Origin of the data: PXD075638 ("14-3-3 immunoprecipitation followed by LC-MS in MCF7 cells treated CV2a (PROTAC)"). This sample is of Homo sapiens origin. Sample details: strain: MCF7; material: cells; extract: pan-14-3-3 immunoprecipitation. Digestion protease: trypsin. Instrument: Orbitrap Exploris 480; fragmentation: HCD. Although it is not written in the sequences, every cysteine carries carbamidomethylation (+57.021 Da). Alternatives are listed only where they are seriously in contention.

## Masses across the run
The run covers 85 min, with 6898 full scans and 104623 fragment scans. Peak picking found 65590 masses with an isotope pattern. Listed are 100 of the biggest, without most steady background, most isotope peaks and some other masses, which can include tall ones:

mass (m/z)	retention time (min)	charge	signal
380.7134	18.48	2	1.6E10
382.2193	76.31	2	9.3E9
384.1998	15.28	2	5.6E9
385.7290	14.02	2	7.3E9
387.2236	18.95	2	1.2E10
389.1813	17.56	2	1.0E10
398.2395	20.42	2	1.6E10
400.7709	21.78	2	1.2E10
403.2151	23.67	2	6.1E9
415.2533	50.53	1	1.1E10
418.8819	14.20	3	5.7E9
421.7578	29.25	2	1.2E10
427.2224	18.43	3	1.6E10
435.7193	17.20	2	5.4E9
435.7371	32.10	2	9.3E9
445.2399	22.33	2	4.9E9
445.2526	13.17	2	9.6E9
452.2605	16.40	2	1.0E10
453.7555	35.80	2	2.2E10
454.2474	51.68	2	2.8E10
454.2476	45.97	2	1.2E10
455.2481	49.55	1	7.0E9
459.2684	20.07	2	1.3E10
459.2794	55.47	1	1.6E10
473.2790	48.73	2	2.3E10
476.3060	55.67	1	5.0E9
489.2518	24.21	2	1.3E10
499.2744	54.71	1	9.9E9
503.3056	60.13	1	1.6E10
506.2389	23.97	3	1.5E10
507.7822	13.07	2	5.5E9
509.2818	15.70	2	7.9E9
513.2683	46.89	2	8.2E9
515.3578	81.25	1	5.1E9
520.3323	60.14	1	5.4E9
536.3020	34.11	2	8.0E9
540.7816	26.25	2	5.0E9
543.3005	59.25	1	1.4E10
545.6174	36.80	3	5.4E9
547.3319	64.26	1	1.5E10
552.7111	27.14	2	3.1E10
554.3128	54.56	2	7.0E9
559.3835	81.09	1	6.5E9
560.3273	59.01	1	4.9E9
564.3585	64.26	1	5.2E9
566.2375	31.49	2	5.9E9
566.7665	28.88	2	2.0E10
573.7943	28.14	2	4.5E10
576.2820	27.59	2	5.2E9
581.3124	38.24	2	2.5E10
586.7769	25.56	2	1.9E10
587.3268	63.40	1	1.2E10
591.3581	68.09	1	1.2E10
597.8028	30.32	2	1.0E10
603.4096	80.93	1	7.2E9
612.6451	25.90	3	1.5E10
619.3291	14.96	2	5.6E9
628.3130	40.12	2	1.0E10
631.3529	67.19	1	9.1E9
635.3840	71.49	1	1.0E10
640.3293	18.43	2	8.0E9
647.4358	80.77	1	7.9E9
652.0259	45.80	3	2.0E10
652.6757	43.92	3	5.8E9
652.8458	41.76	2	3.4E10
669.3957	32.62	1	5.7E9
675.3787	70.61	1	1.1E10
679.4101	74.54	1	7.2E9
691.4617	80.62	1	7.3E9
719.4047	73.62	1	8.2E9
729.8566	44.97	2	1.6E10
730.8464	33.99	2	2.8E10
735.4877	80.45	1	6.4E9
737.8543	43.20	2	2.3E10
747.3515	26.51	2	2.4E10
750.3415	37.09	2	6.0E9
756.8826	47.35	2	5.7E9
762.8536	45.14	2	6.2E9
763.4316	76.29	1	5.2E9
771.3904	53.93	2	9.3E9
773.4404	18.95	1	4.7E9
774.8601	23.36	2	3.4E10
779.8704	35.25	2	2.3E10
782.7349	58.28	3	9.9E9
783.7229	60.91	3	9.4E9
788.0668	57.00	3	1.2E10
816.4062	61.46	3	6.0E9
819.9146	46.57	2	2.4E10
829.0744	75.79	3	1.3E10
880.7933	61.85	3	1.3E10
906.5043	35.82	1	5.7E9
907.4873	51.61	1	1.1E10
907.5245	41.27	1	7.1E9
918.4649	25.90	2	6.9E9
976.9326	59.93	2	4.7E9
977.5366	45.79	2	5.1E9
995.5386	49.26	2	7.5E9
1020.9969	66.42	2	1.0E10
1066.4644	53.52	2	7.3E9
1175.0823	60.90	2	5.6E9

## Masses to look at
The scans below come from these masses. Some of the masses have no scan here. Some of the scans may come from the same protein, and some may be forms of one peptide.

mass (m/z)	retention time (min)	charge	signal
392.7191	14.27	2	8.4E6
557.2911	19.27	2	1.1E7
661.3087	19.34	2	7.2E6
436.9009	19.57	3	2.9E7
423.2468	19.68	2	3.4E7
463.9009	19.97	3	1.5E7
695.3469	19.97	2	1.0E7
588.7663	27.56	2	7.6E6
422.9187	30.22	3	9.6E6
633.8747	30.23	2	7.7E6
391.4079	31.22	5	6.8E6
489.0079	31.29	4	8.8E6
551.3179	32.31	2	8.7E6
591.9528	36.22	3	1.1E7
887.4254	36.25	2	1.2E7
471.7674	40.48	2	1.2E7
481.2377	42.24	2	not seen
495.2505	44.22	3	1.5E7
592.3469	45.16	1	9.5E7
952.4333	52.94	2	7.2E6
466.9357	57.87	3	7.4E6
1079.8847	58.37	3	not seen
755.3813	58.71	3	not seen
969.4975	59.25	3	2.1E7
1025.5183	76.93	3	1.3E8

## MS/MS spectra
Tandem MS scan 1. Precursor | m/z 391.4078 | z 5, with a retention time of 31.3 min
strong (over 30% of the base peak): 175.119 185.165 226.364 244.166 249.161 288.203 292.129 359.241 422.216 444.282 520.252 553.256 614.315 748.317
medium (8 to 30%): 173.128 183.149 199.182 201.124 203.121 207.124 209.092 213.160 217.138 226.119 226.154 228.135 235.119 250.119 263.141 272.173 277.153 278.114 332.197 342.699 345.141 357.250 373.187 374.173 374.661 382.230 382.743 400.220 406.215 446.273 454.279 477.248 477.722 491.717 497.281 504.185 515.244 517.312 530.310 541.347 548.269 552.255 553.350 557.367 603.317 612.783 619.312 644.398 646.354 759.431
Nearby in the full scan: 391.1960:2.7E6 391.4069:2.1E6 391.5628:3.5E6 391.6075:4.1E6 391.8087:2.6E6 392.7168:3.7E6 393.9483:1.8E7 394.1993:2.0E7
Best hit: LVPNHHFDPHLEASALR
Confidence: confident
Source protein: Neurobeachin-like protein 2 (NBEAL2, Q6ZNJ1)
Fragment assignments: a2 (185.165), y2 (288.203), y1 (175.119), y3 (359.241), int(PNHHFD) (748.317), b2 (213.160), y5 (517.312), y9²⁺ (497.281), y6 (646.354), y4 (446.273), y7 (759.431), int(PHLE) (477.248)

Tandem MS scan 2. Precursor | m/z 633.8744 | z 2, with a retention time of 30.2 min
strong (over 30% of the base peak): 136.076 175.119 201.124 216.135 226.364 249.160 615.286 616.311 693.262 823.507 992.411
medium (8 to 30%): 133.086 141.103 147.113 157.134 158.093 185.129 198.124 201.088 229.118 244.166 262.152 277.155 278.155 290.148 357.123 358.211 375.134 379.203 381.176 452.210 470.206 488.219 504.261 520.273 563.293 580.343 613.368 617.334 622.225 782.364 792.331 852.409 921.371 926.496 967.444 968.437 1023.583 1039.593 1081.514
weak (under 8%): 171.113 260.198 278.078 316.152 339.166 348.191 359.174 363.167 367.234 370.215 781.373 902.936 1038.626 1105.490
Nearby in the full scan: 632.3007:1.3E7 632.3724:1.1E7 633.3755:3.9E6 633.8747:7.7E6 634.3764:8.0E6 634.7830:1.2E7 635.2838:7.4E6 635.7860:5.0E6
Best hit: DLSKPIGVVNPK
Confidence: confident
Source protein: Neurobeachin-like protein 2 (NBEAL2, Q6ZNJ1)
Fragment assignments: y8 (823.507), a2 (201.124), y1 (147.113), b2 (229.118), y2 (244.166), y3 (358.211), y6 (613.368), b10 (1023.583), y10 (1038.626), b3 (316.152)
Looks chimeric with: YLAEVACGDDR (2+, m/z 634.78): y1 (175.119), b2 (277.155), y2 (290.148), b3 (348.191), y5 (622.225), y6 (693.262), y7 (792.331), y8 (921.371), y9 (992.411), y10 (1105.490)

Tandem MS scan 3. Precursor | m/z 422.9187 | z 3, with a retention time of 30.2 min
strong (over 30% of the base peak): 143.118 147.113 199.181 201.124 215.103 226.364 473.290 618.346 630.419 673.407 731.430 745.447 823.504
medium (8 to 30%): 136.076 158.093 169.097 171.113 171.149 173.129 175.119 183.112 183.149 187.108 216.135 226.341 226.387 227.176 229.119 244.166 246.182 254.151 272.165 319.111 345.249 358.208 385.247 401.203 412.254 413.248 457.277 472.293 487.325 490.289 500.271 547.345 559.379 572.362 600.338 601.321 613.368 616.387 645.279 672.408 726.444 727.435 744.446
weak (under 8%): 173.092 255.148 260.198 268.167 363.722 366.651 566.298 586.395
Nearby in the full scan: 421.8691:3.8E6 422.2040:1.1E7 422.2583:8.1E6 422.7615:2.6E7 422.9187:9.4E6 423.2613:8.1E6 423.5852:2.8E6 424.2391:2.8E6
Same neutral mass as scan 2, in a different charge state and at about the same time. Recurring here: scan 2's b2, y1, y2, y3, y6 and y8.
Best hit: DLSKPIGVVNPK
Confidence: confident
Source protein: Neurobeachin-like protein 2 (NBEAL2, Q6ZNJ1)
Fragment assignments: a2 (201.124), y1 (147.113), y8 (823.504), y6 (613.368), y8²⁺ (412.254), y2 (244.166), b2 (229.119), y4 (457.277), y3 (358.208), y7 (726.444), int(PIG) (268.167)
Looks chimeric with: VDATIVVK (2+, m/z 422.76): b2 (215.103), y2 (246.182), y3 (345.249), b5 (500.271), y5 (559.379), y6 (630.419), y7 (745.447)

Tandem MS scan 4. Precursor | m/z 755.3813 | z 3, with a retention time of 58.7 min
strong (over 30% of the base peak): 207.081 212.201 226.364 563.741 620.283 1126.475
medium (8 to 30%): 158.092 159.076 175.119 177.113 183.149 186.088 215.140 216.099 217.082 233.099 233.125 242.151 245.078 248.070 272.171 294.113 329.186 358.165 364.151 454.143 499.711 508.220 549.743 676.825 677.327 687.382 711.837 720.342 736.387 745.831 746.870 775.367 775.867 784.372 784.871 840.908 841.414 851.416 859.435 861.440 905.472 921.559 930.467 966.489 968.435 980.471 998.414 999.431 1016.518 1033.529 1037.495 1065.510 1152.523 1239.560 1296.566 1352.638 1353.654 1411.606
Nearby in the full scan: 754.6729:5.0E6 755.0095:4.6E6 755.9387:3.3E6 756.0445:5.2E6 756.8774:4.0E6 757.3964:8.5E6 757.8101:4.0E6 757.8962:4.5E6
Best hit: EDLPAPLGAPNTGTAGDAEQALR
Confidence: fairly confident
Source protein: Kinesin light chain 3 (KLC3, Q6P597)
Fragment assignments: y8 (859.435), a2 (217.082), y19²⁺ (905.472), y1 (175.119), b2 (245.078), y8-H2O (841.414), y9 (930.467), b7 (736.387), y1-NH3 (158.092), b3 (358.165), y6 (687.382), y18-NH3²⁺ (861.440)

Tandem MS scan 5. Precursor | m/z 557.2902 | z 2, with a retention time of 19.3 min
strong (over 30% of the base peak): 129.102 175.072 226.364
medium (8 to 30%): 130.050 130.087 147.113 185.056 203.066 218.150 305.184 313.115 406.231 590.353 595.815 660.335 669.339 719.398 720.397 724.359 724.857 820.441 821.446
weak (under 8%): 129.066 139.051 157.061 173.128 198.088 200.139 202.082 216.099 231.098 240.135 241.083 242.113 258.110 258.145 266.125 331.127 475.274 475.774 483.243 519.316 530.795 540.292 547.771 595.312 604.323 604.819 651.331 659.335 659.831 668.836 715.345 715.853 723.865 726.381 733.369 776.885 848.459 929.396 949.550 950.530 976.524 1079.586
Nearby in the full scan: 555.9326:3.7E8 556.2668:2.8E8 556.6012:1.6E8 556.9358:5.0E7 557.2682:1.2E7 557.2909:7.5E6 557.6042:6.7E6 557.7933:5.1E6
Best hit: unidentified
Part of the spectrum fits: DSQEEEKTEALTSAK (3+, m/z 555.93): y1 (147.113), b2 (203.066), y2 (218.150), y3 (305.184), b3 (331.127), y4 (406.231), y5 (519.316), y6 (590.353), y7 (719.398), y8 (820.441)

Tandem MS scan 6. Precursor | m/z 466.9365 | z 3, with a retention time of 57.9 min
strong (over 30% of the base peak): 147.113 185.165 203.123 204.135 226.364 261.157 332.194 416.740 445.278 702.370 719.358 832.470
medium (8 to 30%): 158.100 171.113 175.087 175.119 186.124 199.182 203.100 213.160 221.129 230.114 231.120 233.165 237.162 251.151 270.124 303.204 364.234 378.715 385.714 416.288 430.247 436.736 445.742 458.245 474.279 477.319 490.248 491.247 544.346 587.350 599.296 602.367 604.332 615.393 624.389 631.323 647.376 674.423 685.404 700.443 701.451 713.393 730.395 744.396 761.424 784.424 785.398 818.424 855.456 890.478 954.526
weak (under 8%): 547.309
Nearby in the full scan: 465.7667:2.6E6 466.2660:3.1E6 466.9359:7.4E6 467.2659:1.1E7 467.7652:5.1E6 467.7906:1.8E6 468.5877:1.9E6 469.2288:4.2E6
Best hit: LIHLFCAVLAGGK
Confidence: confident
Source protein: Neurobeachin-like protein 2 (NBEAL2, Q6ZNJ1)
Fragment assignments: y2 (204.135), y5 (445.278), y4 (332.194), y1 (147.113), y3 (261.157), b7 (855.456), y6 (544.346), y2-H2O (186.124), b3 (364.234), b6 (784.424), a2 (199.182), b8 (954.526), b5 (624.389), b4 (477.319)

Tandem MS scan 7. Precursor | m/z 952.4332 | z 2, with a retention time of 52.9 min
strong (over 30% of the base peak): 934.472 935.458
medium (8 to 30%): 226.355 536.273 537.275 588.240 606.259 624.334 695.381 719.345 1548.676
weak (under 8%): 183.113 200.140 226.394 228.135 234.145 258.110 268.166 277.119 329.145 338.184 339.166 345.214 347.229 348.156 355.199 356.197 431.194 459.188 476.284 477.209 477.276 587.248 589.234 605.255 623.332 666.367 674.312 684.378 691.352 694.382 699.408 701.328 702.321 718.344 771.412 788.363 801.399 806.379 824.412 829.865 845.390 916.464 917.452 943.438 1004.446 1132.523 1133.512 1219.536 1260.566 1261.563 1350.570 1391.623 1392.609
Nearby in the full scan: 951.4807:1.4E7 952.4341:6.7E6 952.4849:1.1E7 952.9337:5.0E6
Best hit: QVQPTMSQFEMDTYAK
Confidence: fairly confident
Source protein: Neurobeachin-like protein 2 (NBEAL2, Q6ZNJ1)
Fragment assignments: b5-NH3 (537.275), y13 (1548.676), b3 (356.197), b2 (228.135), a2 (200.140), b3-H2O (338.184), y10 (1219.536), precursor-H2O²⁺ (943.438), b3-NH3 (339.166), y14-H2O²⁺ (829.865), y8 (1004.446), y11 (1350.570)

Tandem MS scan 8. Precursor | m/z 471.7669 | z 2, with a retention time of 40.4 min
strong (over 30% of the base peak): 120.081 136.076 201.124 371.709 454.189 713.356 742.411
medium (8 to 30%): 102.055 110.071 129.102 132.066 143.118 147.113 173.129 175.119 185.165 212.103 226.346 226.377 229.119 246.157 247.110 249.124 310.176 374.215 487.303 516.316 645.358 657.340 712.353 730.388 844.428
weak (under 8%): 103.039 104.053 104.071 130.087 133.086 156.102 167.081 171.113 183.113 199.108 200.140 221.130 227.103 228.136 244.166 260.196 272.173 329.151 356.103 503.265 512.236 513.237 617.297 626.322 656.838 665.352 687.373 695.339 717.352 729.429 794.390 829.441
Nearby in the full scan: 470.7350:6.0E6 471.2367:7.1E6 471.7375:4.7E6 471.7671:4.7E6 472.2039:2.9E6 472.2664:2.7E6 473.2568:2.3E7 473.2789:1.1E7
Best hit: LSPEELVR
Confidence: confident
Source protein: Kinesin light chain 3 (KLC3, Q6P597)
Fragment assignments: b2 (201.124), y6²⁺ (371.709), y6 (742.411), a2 (173.129), y5 (645.358), y4 (516.316), y1 (175.119), immonium E (102.055), y7 (829.441), b2-H2O (183.113)

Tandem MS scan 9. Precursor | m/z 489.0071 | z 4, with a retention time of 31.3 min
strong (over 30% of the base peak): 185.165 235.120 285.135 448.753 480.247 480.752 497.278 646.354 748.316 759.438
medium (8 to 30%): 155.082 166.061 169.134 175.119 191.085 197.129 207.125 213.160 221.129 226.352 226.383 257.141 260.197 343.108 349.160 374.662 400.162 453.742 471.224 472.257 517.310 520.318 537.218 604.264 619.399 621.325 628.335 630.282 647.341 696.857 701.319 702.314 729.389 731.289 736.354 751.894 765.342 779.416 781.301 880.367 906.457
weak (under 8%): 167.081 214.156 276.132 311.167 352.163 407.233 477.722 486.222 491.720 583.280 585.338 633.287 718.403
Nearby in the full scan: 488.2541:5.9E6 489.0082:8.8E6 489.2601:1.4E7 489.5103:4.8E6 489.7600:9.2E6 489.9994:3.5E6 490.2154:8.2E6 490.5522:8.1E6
Same neutral mass as scan 1, at another charge and at about the same time. Recurring here: that scan's b2, y1, y5, y6, y7 and y9²⁺.
Best hit: LVPNHHFDPHLEASALR
Confidence: confident
Source protein: Neurobeachin-like protein 2 (NBEAL2, Q6ZNJ1)
Fragment assignments: y9²⁺ (497.278), a2 (185.165), int(PNHHFD) (748.316), y7 (759.438), y8²⁺ (448.753), y6 (646.354), b2 (213.160), y5 (517.310), y1 (175.119), int(HFD) (400.162), int(HHFD) (537.218), y12²⁺ (696.857), int(PNH) (349.160), b4-NH3 (407.233), int(PNHH) (486.222), int(PNHHF) (633.287)

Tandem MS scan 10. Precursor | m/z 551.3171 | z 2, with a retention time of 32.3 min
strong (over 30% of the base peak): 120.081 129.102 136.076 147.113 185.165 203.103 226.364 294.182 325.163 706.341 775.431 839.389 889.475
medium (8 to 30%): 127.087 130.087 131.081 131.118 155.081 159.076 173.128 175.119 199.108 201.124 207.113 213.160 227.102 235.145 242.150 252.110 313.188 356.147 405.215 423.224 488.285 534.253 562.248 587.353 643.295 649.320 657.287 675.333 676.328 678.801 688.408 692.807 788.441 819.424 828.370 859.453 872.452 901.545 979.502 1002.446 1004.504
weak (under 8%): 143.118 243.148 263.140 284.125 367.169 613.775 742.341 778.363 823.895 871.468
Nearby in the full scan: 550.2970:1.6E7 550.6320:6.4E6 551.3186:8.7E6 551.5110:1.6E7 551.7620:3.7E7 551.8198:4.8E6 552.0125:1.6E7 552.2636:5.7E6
Best hit: VLNSTVELAR
Confidence: confident
Source protein: Serine/threonine-protein kinase Nek1 (NEK1, Q96PY6)
Fragment assignments: y8 (889.475), a2 (185.165), y5²⁺ (294.182), y7 (775.431), b2 (213.160), y5 (587.353), y6 (688.408), y8-NH3 (872.452), y1 (175.119), y4 (488.285), y8-H2O (871.468)

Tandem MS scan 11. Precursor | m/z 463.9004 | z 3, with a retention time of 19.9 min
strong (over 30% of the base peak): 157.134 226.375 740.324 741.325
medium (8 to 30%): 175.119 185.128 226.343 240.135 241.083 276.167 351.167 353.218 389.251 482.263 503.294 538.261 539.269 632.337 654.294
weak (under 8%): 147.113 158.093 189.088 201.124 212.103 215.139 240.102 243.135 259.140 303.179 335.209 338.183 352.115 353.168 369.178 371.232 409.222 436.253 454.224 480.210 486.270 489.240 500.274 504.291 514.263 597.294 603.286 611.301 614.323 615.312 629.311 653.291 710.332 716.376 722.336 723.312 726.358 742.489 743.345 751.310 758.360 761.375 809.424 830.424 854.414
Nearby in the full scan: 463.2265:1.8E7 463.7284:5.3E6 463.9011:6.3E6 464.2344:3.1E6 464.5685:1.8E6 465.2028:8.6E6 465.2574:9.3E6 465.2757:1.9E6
Best hit: EKLEEEENLTR
Confidence: confident
Source protein: Leucine zipper protein 1 (LUZP1, Q86V48)
Fragment assignments: b6-NH3 (741.325), y4 (503.294), y2 (276.167), y1 (175.119), y3 (389.251), b2-H2O (240.135), y5 (632.337), b3-H2O (353.218), b4-H2O (482.263), y5-NH3 (615.312), y4-NH3 (486.270), b5-H2O (611.301), int(LE) (243.135), y6 (761.375), b5 (629.311), int(LT) (215.139), y2-NH3 (259.140), b3 (371.232), b6 (758.360), y1-NH3 (158.093), y5-H2O (614.323), b4 (500.274)

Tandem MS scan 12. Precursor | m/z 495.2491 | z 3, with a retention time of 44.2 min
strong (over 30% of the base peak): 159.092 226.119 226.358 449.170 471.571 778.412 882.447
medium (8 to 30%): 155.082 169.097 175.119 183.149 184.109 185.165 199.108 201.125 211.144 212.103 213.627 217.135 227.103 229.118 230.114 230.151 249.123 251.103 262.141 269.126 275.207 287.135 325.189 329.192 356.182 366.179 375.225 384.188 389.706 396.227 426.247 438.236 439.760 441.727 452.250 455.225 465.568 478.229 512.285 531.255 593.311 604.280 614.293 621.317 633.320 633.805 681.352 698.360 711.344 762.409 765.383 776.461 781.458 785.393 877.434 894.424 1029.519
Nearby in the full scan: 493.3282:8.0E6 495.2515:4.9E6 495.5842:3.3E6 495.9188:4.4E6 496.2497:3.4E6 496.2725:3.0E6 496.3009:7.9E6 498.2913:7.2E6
Best hit: APGTQFPSWHLDK
Confidence: confident
Source protein: Kinesin light chain 3 (KLC3, Q6P597)
Fragment assignments: y7 (882.447), b3 (226.119), y12³⁺ (471.571), immonium W (159.092), int(PGTQ) (384.188), y6 (785.393), y7²⁺ (441.727), y8 (1029.519), y4 (512.285), int(PGTQF) (531.255), y5 (698.360), int(GTQ-H2O) (269.126), b2 (169.097), int(HLD) (366.179), int(GTQ) (287.135), y3 (375.225), y2 (262.141), b5 (455.225), int(PSWHL) (621.317)

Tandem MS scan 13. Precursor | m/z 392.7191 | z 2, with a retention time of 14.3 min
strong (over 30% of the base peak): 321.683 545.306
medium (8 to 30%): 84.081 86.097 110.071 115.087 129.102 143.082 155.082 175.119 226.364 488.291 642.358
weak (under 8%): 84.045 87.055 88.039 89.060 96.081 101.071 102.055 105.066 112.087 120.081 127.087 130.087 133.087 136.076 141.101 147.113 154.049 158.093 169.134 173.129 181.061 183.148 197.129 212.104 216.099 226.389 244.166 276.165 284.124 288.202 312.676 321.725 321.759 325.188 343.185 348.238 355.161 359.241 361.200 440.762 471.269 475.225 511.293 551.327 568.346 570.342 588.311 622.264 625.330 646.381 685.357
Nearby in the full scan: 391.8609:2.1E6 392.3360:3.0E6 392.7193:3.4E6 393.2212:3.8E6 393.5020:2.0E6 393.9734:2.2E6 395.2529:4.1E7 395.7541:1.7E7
Best hit: AAPGEALR
Confidence: confident
Source protein: Leucine zipper protein 1 (LUZP1, Q86V48)
Fragment assignments: y6²⁺ (321.683), y5 (545.306), y6 (642.358), a2 (115.087), immonium L/I (86.097), b2 (143.082), y1 (175.119), int(PG) (155.082), y3 (359.241), immonium E-H2O (84.045), immonium E (102.055), int(PGE) (284.124), int(PG-CO) (127.087), int(APGE) (355.161), y1-NH3 (158.093), y2 (288.202), y6-H2O²⁺ (312.676), y6-NH3 (625.330), immonium R-NH3 (112.087)

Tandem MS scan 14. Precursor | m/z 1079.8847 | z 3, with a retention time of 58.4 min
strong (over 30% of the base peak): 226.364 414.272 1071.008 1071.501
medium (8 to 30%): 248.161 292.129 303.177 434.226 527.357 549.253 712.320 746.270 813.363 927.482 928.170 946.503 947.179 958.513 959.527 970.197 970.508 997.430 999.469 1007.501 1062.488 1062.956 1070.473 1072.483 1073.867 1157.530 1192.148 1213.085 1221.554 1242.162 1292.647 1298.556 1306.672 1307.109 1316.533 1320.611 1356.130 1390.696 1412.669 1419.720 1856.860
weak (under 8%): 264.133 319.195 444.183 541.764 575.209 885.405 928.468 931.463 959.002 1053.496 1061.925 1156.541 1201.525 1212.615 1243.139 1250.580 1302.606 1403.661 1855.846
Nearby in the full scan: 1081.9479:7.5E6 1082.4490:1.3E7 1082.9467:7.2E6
Best hit: EAEAGPAETHDLVGPELTSGHNTQGLVLPLGK
Confidence: tentative
Source protein: Neurobeachin-like protein 2 (NBEAL2, Q6ZNJ1), if the peptide is right
Fragment assignments: y4 (414.272), b28²⁺ (1412.669), precursor-H2O³⁺ (1073.867), b13 (1320.611), y5 (527.357), b27²⁺ (1356.130), y25²⁺ (1306.672), y19²⁺ (959.527), y24²⁺ (1242.162), b12 (1221.554), b23²⁺ (1157.530), b28-H2O²⁺ (1403.661), b13-H2O (1302.606)

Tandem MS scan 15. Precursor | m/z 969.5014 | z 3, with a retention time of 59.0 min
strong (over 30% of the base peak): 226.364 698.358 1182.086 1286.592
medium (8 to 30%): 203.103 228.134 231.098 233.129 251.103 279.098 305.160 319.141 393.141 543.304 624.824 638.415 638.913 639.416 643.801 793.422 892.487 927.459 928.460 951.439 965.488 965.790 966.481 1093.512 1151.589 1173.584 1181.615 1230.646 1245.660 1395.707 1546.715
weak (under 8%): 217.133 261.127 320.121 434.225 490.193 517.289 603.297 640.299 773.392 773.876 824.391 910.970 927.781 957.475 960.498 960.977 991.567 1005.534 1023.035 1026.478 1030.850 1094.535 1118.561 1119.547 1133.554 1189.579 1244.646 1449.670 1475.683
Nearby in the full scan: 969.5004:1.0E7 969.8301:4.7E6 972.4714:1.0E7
Best hit: LIGIIGAVTM[+15.9949]AGIMAADRSESPSLTQER selected as M+3
Confidence: doubtful
Alternative assignments: DPEPAFQRSASTAGDIACAFRPVKSVK selected as M+1 [doubtful]; LIGIIGAVTMAGIM[+15.9949]AADRSESPSLTQER selected as M+3 [doubtful]
Source protein: Fanconi anemia group D2 protein (FANCD2, Q9BXW9), if the peptide is right
Fragment assignments under the best match: b7 13C (639.416), y14 (1546.715), y18-NH3²⁺ (951.439), y27²⁺ (1395.707), b7 (638.415), y14²⁺ (773.876), y13 (1475.683), y10 (1133.554)

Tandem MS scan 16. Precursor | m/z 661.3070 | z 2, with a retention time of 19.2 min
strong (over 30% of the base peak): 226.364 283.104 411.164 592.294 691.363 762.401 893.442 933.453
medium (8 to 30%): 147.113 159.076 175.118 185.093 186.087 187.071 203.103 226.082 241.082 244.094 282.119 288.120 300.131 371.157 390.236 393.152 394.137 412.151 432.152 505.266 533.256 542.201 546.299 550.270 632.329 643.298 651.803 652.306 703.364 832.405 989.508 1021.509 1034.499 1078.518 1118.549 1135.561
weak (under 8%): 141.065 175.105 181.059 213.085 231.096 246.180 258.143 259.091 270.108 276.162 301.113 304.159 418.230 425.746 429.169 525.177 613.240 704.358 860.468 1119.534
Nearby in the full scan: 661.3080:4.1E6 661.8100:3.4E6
Best hit: ENGQMAVSDGSVK
Confidence: confident
Source protein: Neurobeachin-like protein 2 (NBEAL2, Q6ZNJ1)
Fragment assignments: y8 (762.401), y9 (893.442), y6 (592.294), y7 (691.363), b3-H2O (283.104), b4-H2O (411.164), y11 (1078.518), b2-H2O (226.082), y4 (390.236), y1 (147.113), int(NGQ) (300.131), b5-H2O (542.201), int(GQ) (186.087), precursor-H2O²⁺ (652.306), y5 (505.266), b2 (244.094), b4-NH3 (412.151), y10 (1021.509), b6-H2O (613.240), int(AVS) (258.143), b3 (301.113), b4 (429.169), y2 (246.180)

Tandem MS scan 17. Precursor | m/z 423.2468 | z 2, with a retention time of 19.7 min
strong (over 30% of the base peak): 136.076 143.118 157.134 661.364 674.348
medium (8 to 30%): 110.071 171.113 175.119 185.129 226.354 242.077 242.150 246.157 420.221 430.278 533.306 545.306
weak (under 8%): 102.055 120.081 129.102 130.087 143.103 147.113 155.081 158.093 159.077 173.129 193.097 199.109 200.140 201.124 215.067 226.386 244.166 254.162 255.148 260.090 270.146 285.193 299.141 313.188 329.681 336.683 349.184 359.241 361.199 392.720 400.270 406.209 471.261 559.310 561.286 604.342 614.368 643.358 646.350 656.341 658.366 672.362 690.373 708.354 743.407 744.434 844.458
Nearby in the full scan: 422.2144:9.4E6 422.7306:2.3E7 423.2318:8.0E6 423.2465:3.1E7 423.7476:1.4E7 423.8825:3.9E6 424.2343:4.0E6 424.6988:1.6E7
Best hit: AIGALASSR
Confidence: confident
Source protein: Leucine zipper protein 1 (LUZP1, Q86V48)
Fragment assignments: y7 (661.364), a2 (157.134), int(IG-CO) (143.118), int(IG) (171.113), b2 (185.129), y5 (533.306), y4 (420.221), b3 (242.150), y1 (175.119), y6 (604.342), b4 (313.188), y3 (349.184), a4 (285.193), int(AS) (159.077), y1-NH3 (158.093), y7-H2O (643.358)

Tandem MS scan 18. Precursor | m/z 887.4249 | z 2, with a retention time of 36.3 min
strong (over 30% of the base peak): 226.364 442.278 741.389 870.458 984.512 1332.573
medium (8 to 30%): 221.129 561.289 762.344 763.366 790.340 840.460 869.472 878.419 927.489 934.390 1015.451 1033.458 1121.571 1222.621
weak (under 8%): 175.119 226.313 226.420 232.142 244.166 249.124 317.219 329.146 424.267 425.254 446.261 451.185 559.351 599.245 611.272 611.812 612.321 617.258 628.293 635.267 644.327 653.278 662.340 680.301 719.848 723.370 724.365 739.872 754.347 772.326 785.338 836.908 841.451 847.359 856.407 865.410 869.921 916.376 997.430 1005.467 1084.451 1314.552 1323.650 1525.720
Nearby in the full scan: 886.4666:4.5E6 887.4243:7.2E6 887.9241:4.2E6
Best hit: TFSDTTHGSVPSDPLGR
Confidence: confident
Source protein: Leucine zipper protein 1 (LUZP1, Q86V48)
Fragment assignments: y4 (442.278), y7 (741.389), y10 (984.512), b13 (1332.573), b10 (1033.458), y11 (1121.571), b10-H2O (1015.451), precursor-H2O²⁺ (878.419), y15²⁺ (763.366), b9 (934.390), y11²⁺ (561.289), b7 (790.340), y9 (927.489), a2 (221.129), y8 (840.460), y12 (1222.621), a7 (762.344), b8 (847.359), b7-H2O (772.326), y13²⁺ (662.340), y1 (175.119), b9-H2O (916.376), b13-H2O (1314.552), a10 (1005.467), b2 (249.124), b6-H2O (635.267), y16²⁺ (836.908), y15 (1525.720), y14²⁺ (719.848), y2 (232.142), y7-NH3 (724.365), y12²⁺ (611.812), b4 (451.185), b6 (653.278), y4-H2O (424.267), y4-NH3 (425.254)

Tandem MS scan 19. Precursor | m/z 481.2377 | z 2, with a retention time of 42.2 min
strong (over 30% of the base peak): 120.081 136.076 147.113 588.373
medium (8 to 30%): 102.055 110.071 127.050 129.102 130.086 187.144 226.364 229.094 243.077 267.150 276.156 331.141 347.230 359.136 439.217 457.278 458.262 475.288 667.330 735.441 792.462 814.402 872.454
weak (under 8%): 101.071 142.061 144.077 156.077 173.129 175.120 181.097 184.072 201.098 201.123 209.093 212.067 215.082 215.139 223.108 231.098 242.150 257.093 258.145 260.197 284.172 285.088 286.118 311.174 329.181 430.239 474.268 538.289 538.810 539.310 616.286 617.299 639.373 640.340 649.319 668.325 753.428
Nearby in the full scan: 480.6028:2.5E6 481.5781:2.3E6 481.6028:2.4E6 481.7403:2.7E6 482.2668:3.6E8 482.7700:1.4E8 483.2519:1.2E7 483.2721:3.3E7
Best hit: FFEVYEK
Confidence: confident
Source protein: Serine/threonine-protein kinase Nek1 (NEK1, Q96PY6)
Fragment assignments: immonium F (120.081), immonium Y (136.076), y1 (147.113), y1-H2O (129.102), a2 (267.150), immonium E (102.055), y5 (667.330), y1-NH3 (130.086), y6 (814.402), y3 (439.217), y2 (276.156), y2-H2O (258.145), y4 (538.289), y5-H2O (649.319)

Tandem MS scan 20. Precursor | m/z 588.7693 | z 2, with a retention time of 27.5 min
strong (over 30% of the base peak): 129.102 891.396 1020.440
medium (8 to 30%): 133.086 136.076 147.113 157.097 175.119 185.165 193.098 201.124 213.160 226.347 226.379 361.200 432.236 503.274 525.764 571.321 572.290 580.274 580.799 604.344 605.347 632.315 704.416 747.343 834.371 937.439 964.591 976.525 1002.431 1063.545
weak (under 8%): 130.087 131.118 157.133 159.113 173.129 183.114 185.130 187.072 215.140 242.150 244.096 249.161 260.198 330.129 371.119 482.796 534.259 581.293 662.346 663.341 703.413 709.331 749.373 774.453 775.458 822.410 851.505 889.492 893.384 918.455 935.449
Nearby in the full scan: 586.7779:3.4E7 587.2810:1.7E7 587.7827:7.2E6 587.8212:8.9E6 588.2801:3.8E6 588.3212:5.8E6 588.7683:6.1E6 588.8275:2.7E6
Best hit: GVEGSDEAAWR
Confidence: confident
Source protein: Neurobeachin-like protein 2 (NBEAL2, Q6ZNJ1)
Fragment assignments: a2 (129.102), y8 (891.396), y9 (1020.440), b2 (157.097), y1 (175.119), y4 (503.274), y5 (632.315), y6 (747.343), y7 (834.371), y3 (432.236), y2 (361.200), int(EG) (187.072)

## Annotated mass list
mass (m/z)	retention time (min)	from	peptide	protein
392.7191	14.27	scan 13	AAPGEALR	LUZP1
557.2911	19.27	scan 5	unlabelled	-
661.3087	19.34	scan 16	ENGQMAVSDGSVK	NBEAL2
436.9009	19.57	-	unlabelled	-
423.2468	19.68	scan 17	AIGALASSR	LUZP1
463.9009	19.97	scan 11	EKLEEEENLTR	LUZP1
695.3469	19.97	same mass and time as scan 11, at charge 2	EKLEEEENLTR	LUZP1
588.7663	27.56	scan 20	GVEGSDEAAWR	NBEAL2
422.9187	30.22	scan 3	DLSKPIGVVNPK	NBEAL2
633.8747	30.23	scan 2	DLSKPIGVVNPK	NBEAL2
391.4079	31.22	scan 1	LVPNHHFDPHLEASALR	NBEAL2
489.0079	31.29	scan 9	LVPNHHFDPHLEASALR	NBEAL2
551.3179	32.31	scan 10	VLNSTVELAR	NEK1
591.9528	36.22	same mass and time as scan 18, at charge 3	TFSDTTHGSVPSDPLGR	LUZP1
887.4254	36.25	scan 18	TFSDTTHGSVPSDPLGR	LUZP1
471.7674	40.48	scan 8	LSPEELVR	KLC3
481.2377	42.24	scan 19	FFEVYEK	NEK1
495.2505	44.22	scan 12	APGTQFPSWHLDK	KLC3
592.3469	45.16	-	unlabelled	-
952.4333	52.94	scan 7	QVQPTMSQFEMDTYAK	NBEAL2
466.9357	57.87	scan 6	LIHLFCAVLAGGK	NBEAL2
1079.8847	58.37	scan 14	EAEAGPAETHDLVGPELTSGHNTQGLVLPLGK (uncertain)	NBEAL2, if the peptide is right
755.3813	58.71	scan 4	EDLPAPLGAPNTGTAGDAEQALR	KLC3
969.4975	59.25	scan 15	LIGIIGAVTM[+15.9949]AGIMAADRSESPSLTQER selected as M+3 (only a guess)	FANCD2, if the peptide is right
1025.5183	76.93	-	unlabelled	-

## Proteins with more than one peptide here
- Scans 1, 2, 3, 6, 7, 9, 16 and 20: 6 peptides of Neurobeachin-like protein 2 (NBEAL2, Q6ZNJ1). These scans cover residues 202-227, 1457-1467, 1717-1732, 1842-1858 and 2121-2132 of its 2754 residues. Scan 14 may belong here too.
- Scans 4, 8 and 12: 3 peptides of Kinesin light chain 3 (KLC3, Q6P597). These scans cover residues 18-25, 405-427 and 477-489 of its 504 residues.
- Scans 10 and 19: 2 peptides of Serine/threonine-protein kinase Nek1 (NEK1, Q96PY6). These scans cover residues 152-161 and 1202-1208 of its 1258 residues.
- Scans 11, 13, 17 and 18: 4 peptides of Leucine zipper protein 1 (LUZP1, Q86V48). These scans cover residues 94-104, 510-526, 563-571 and 808-815 of its 1076 residues.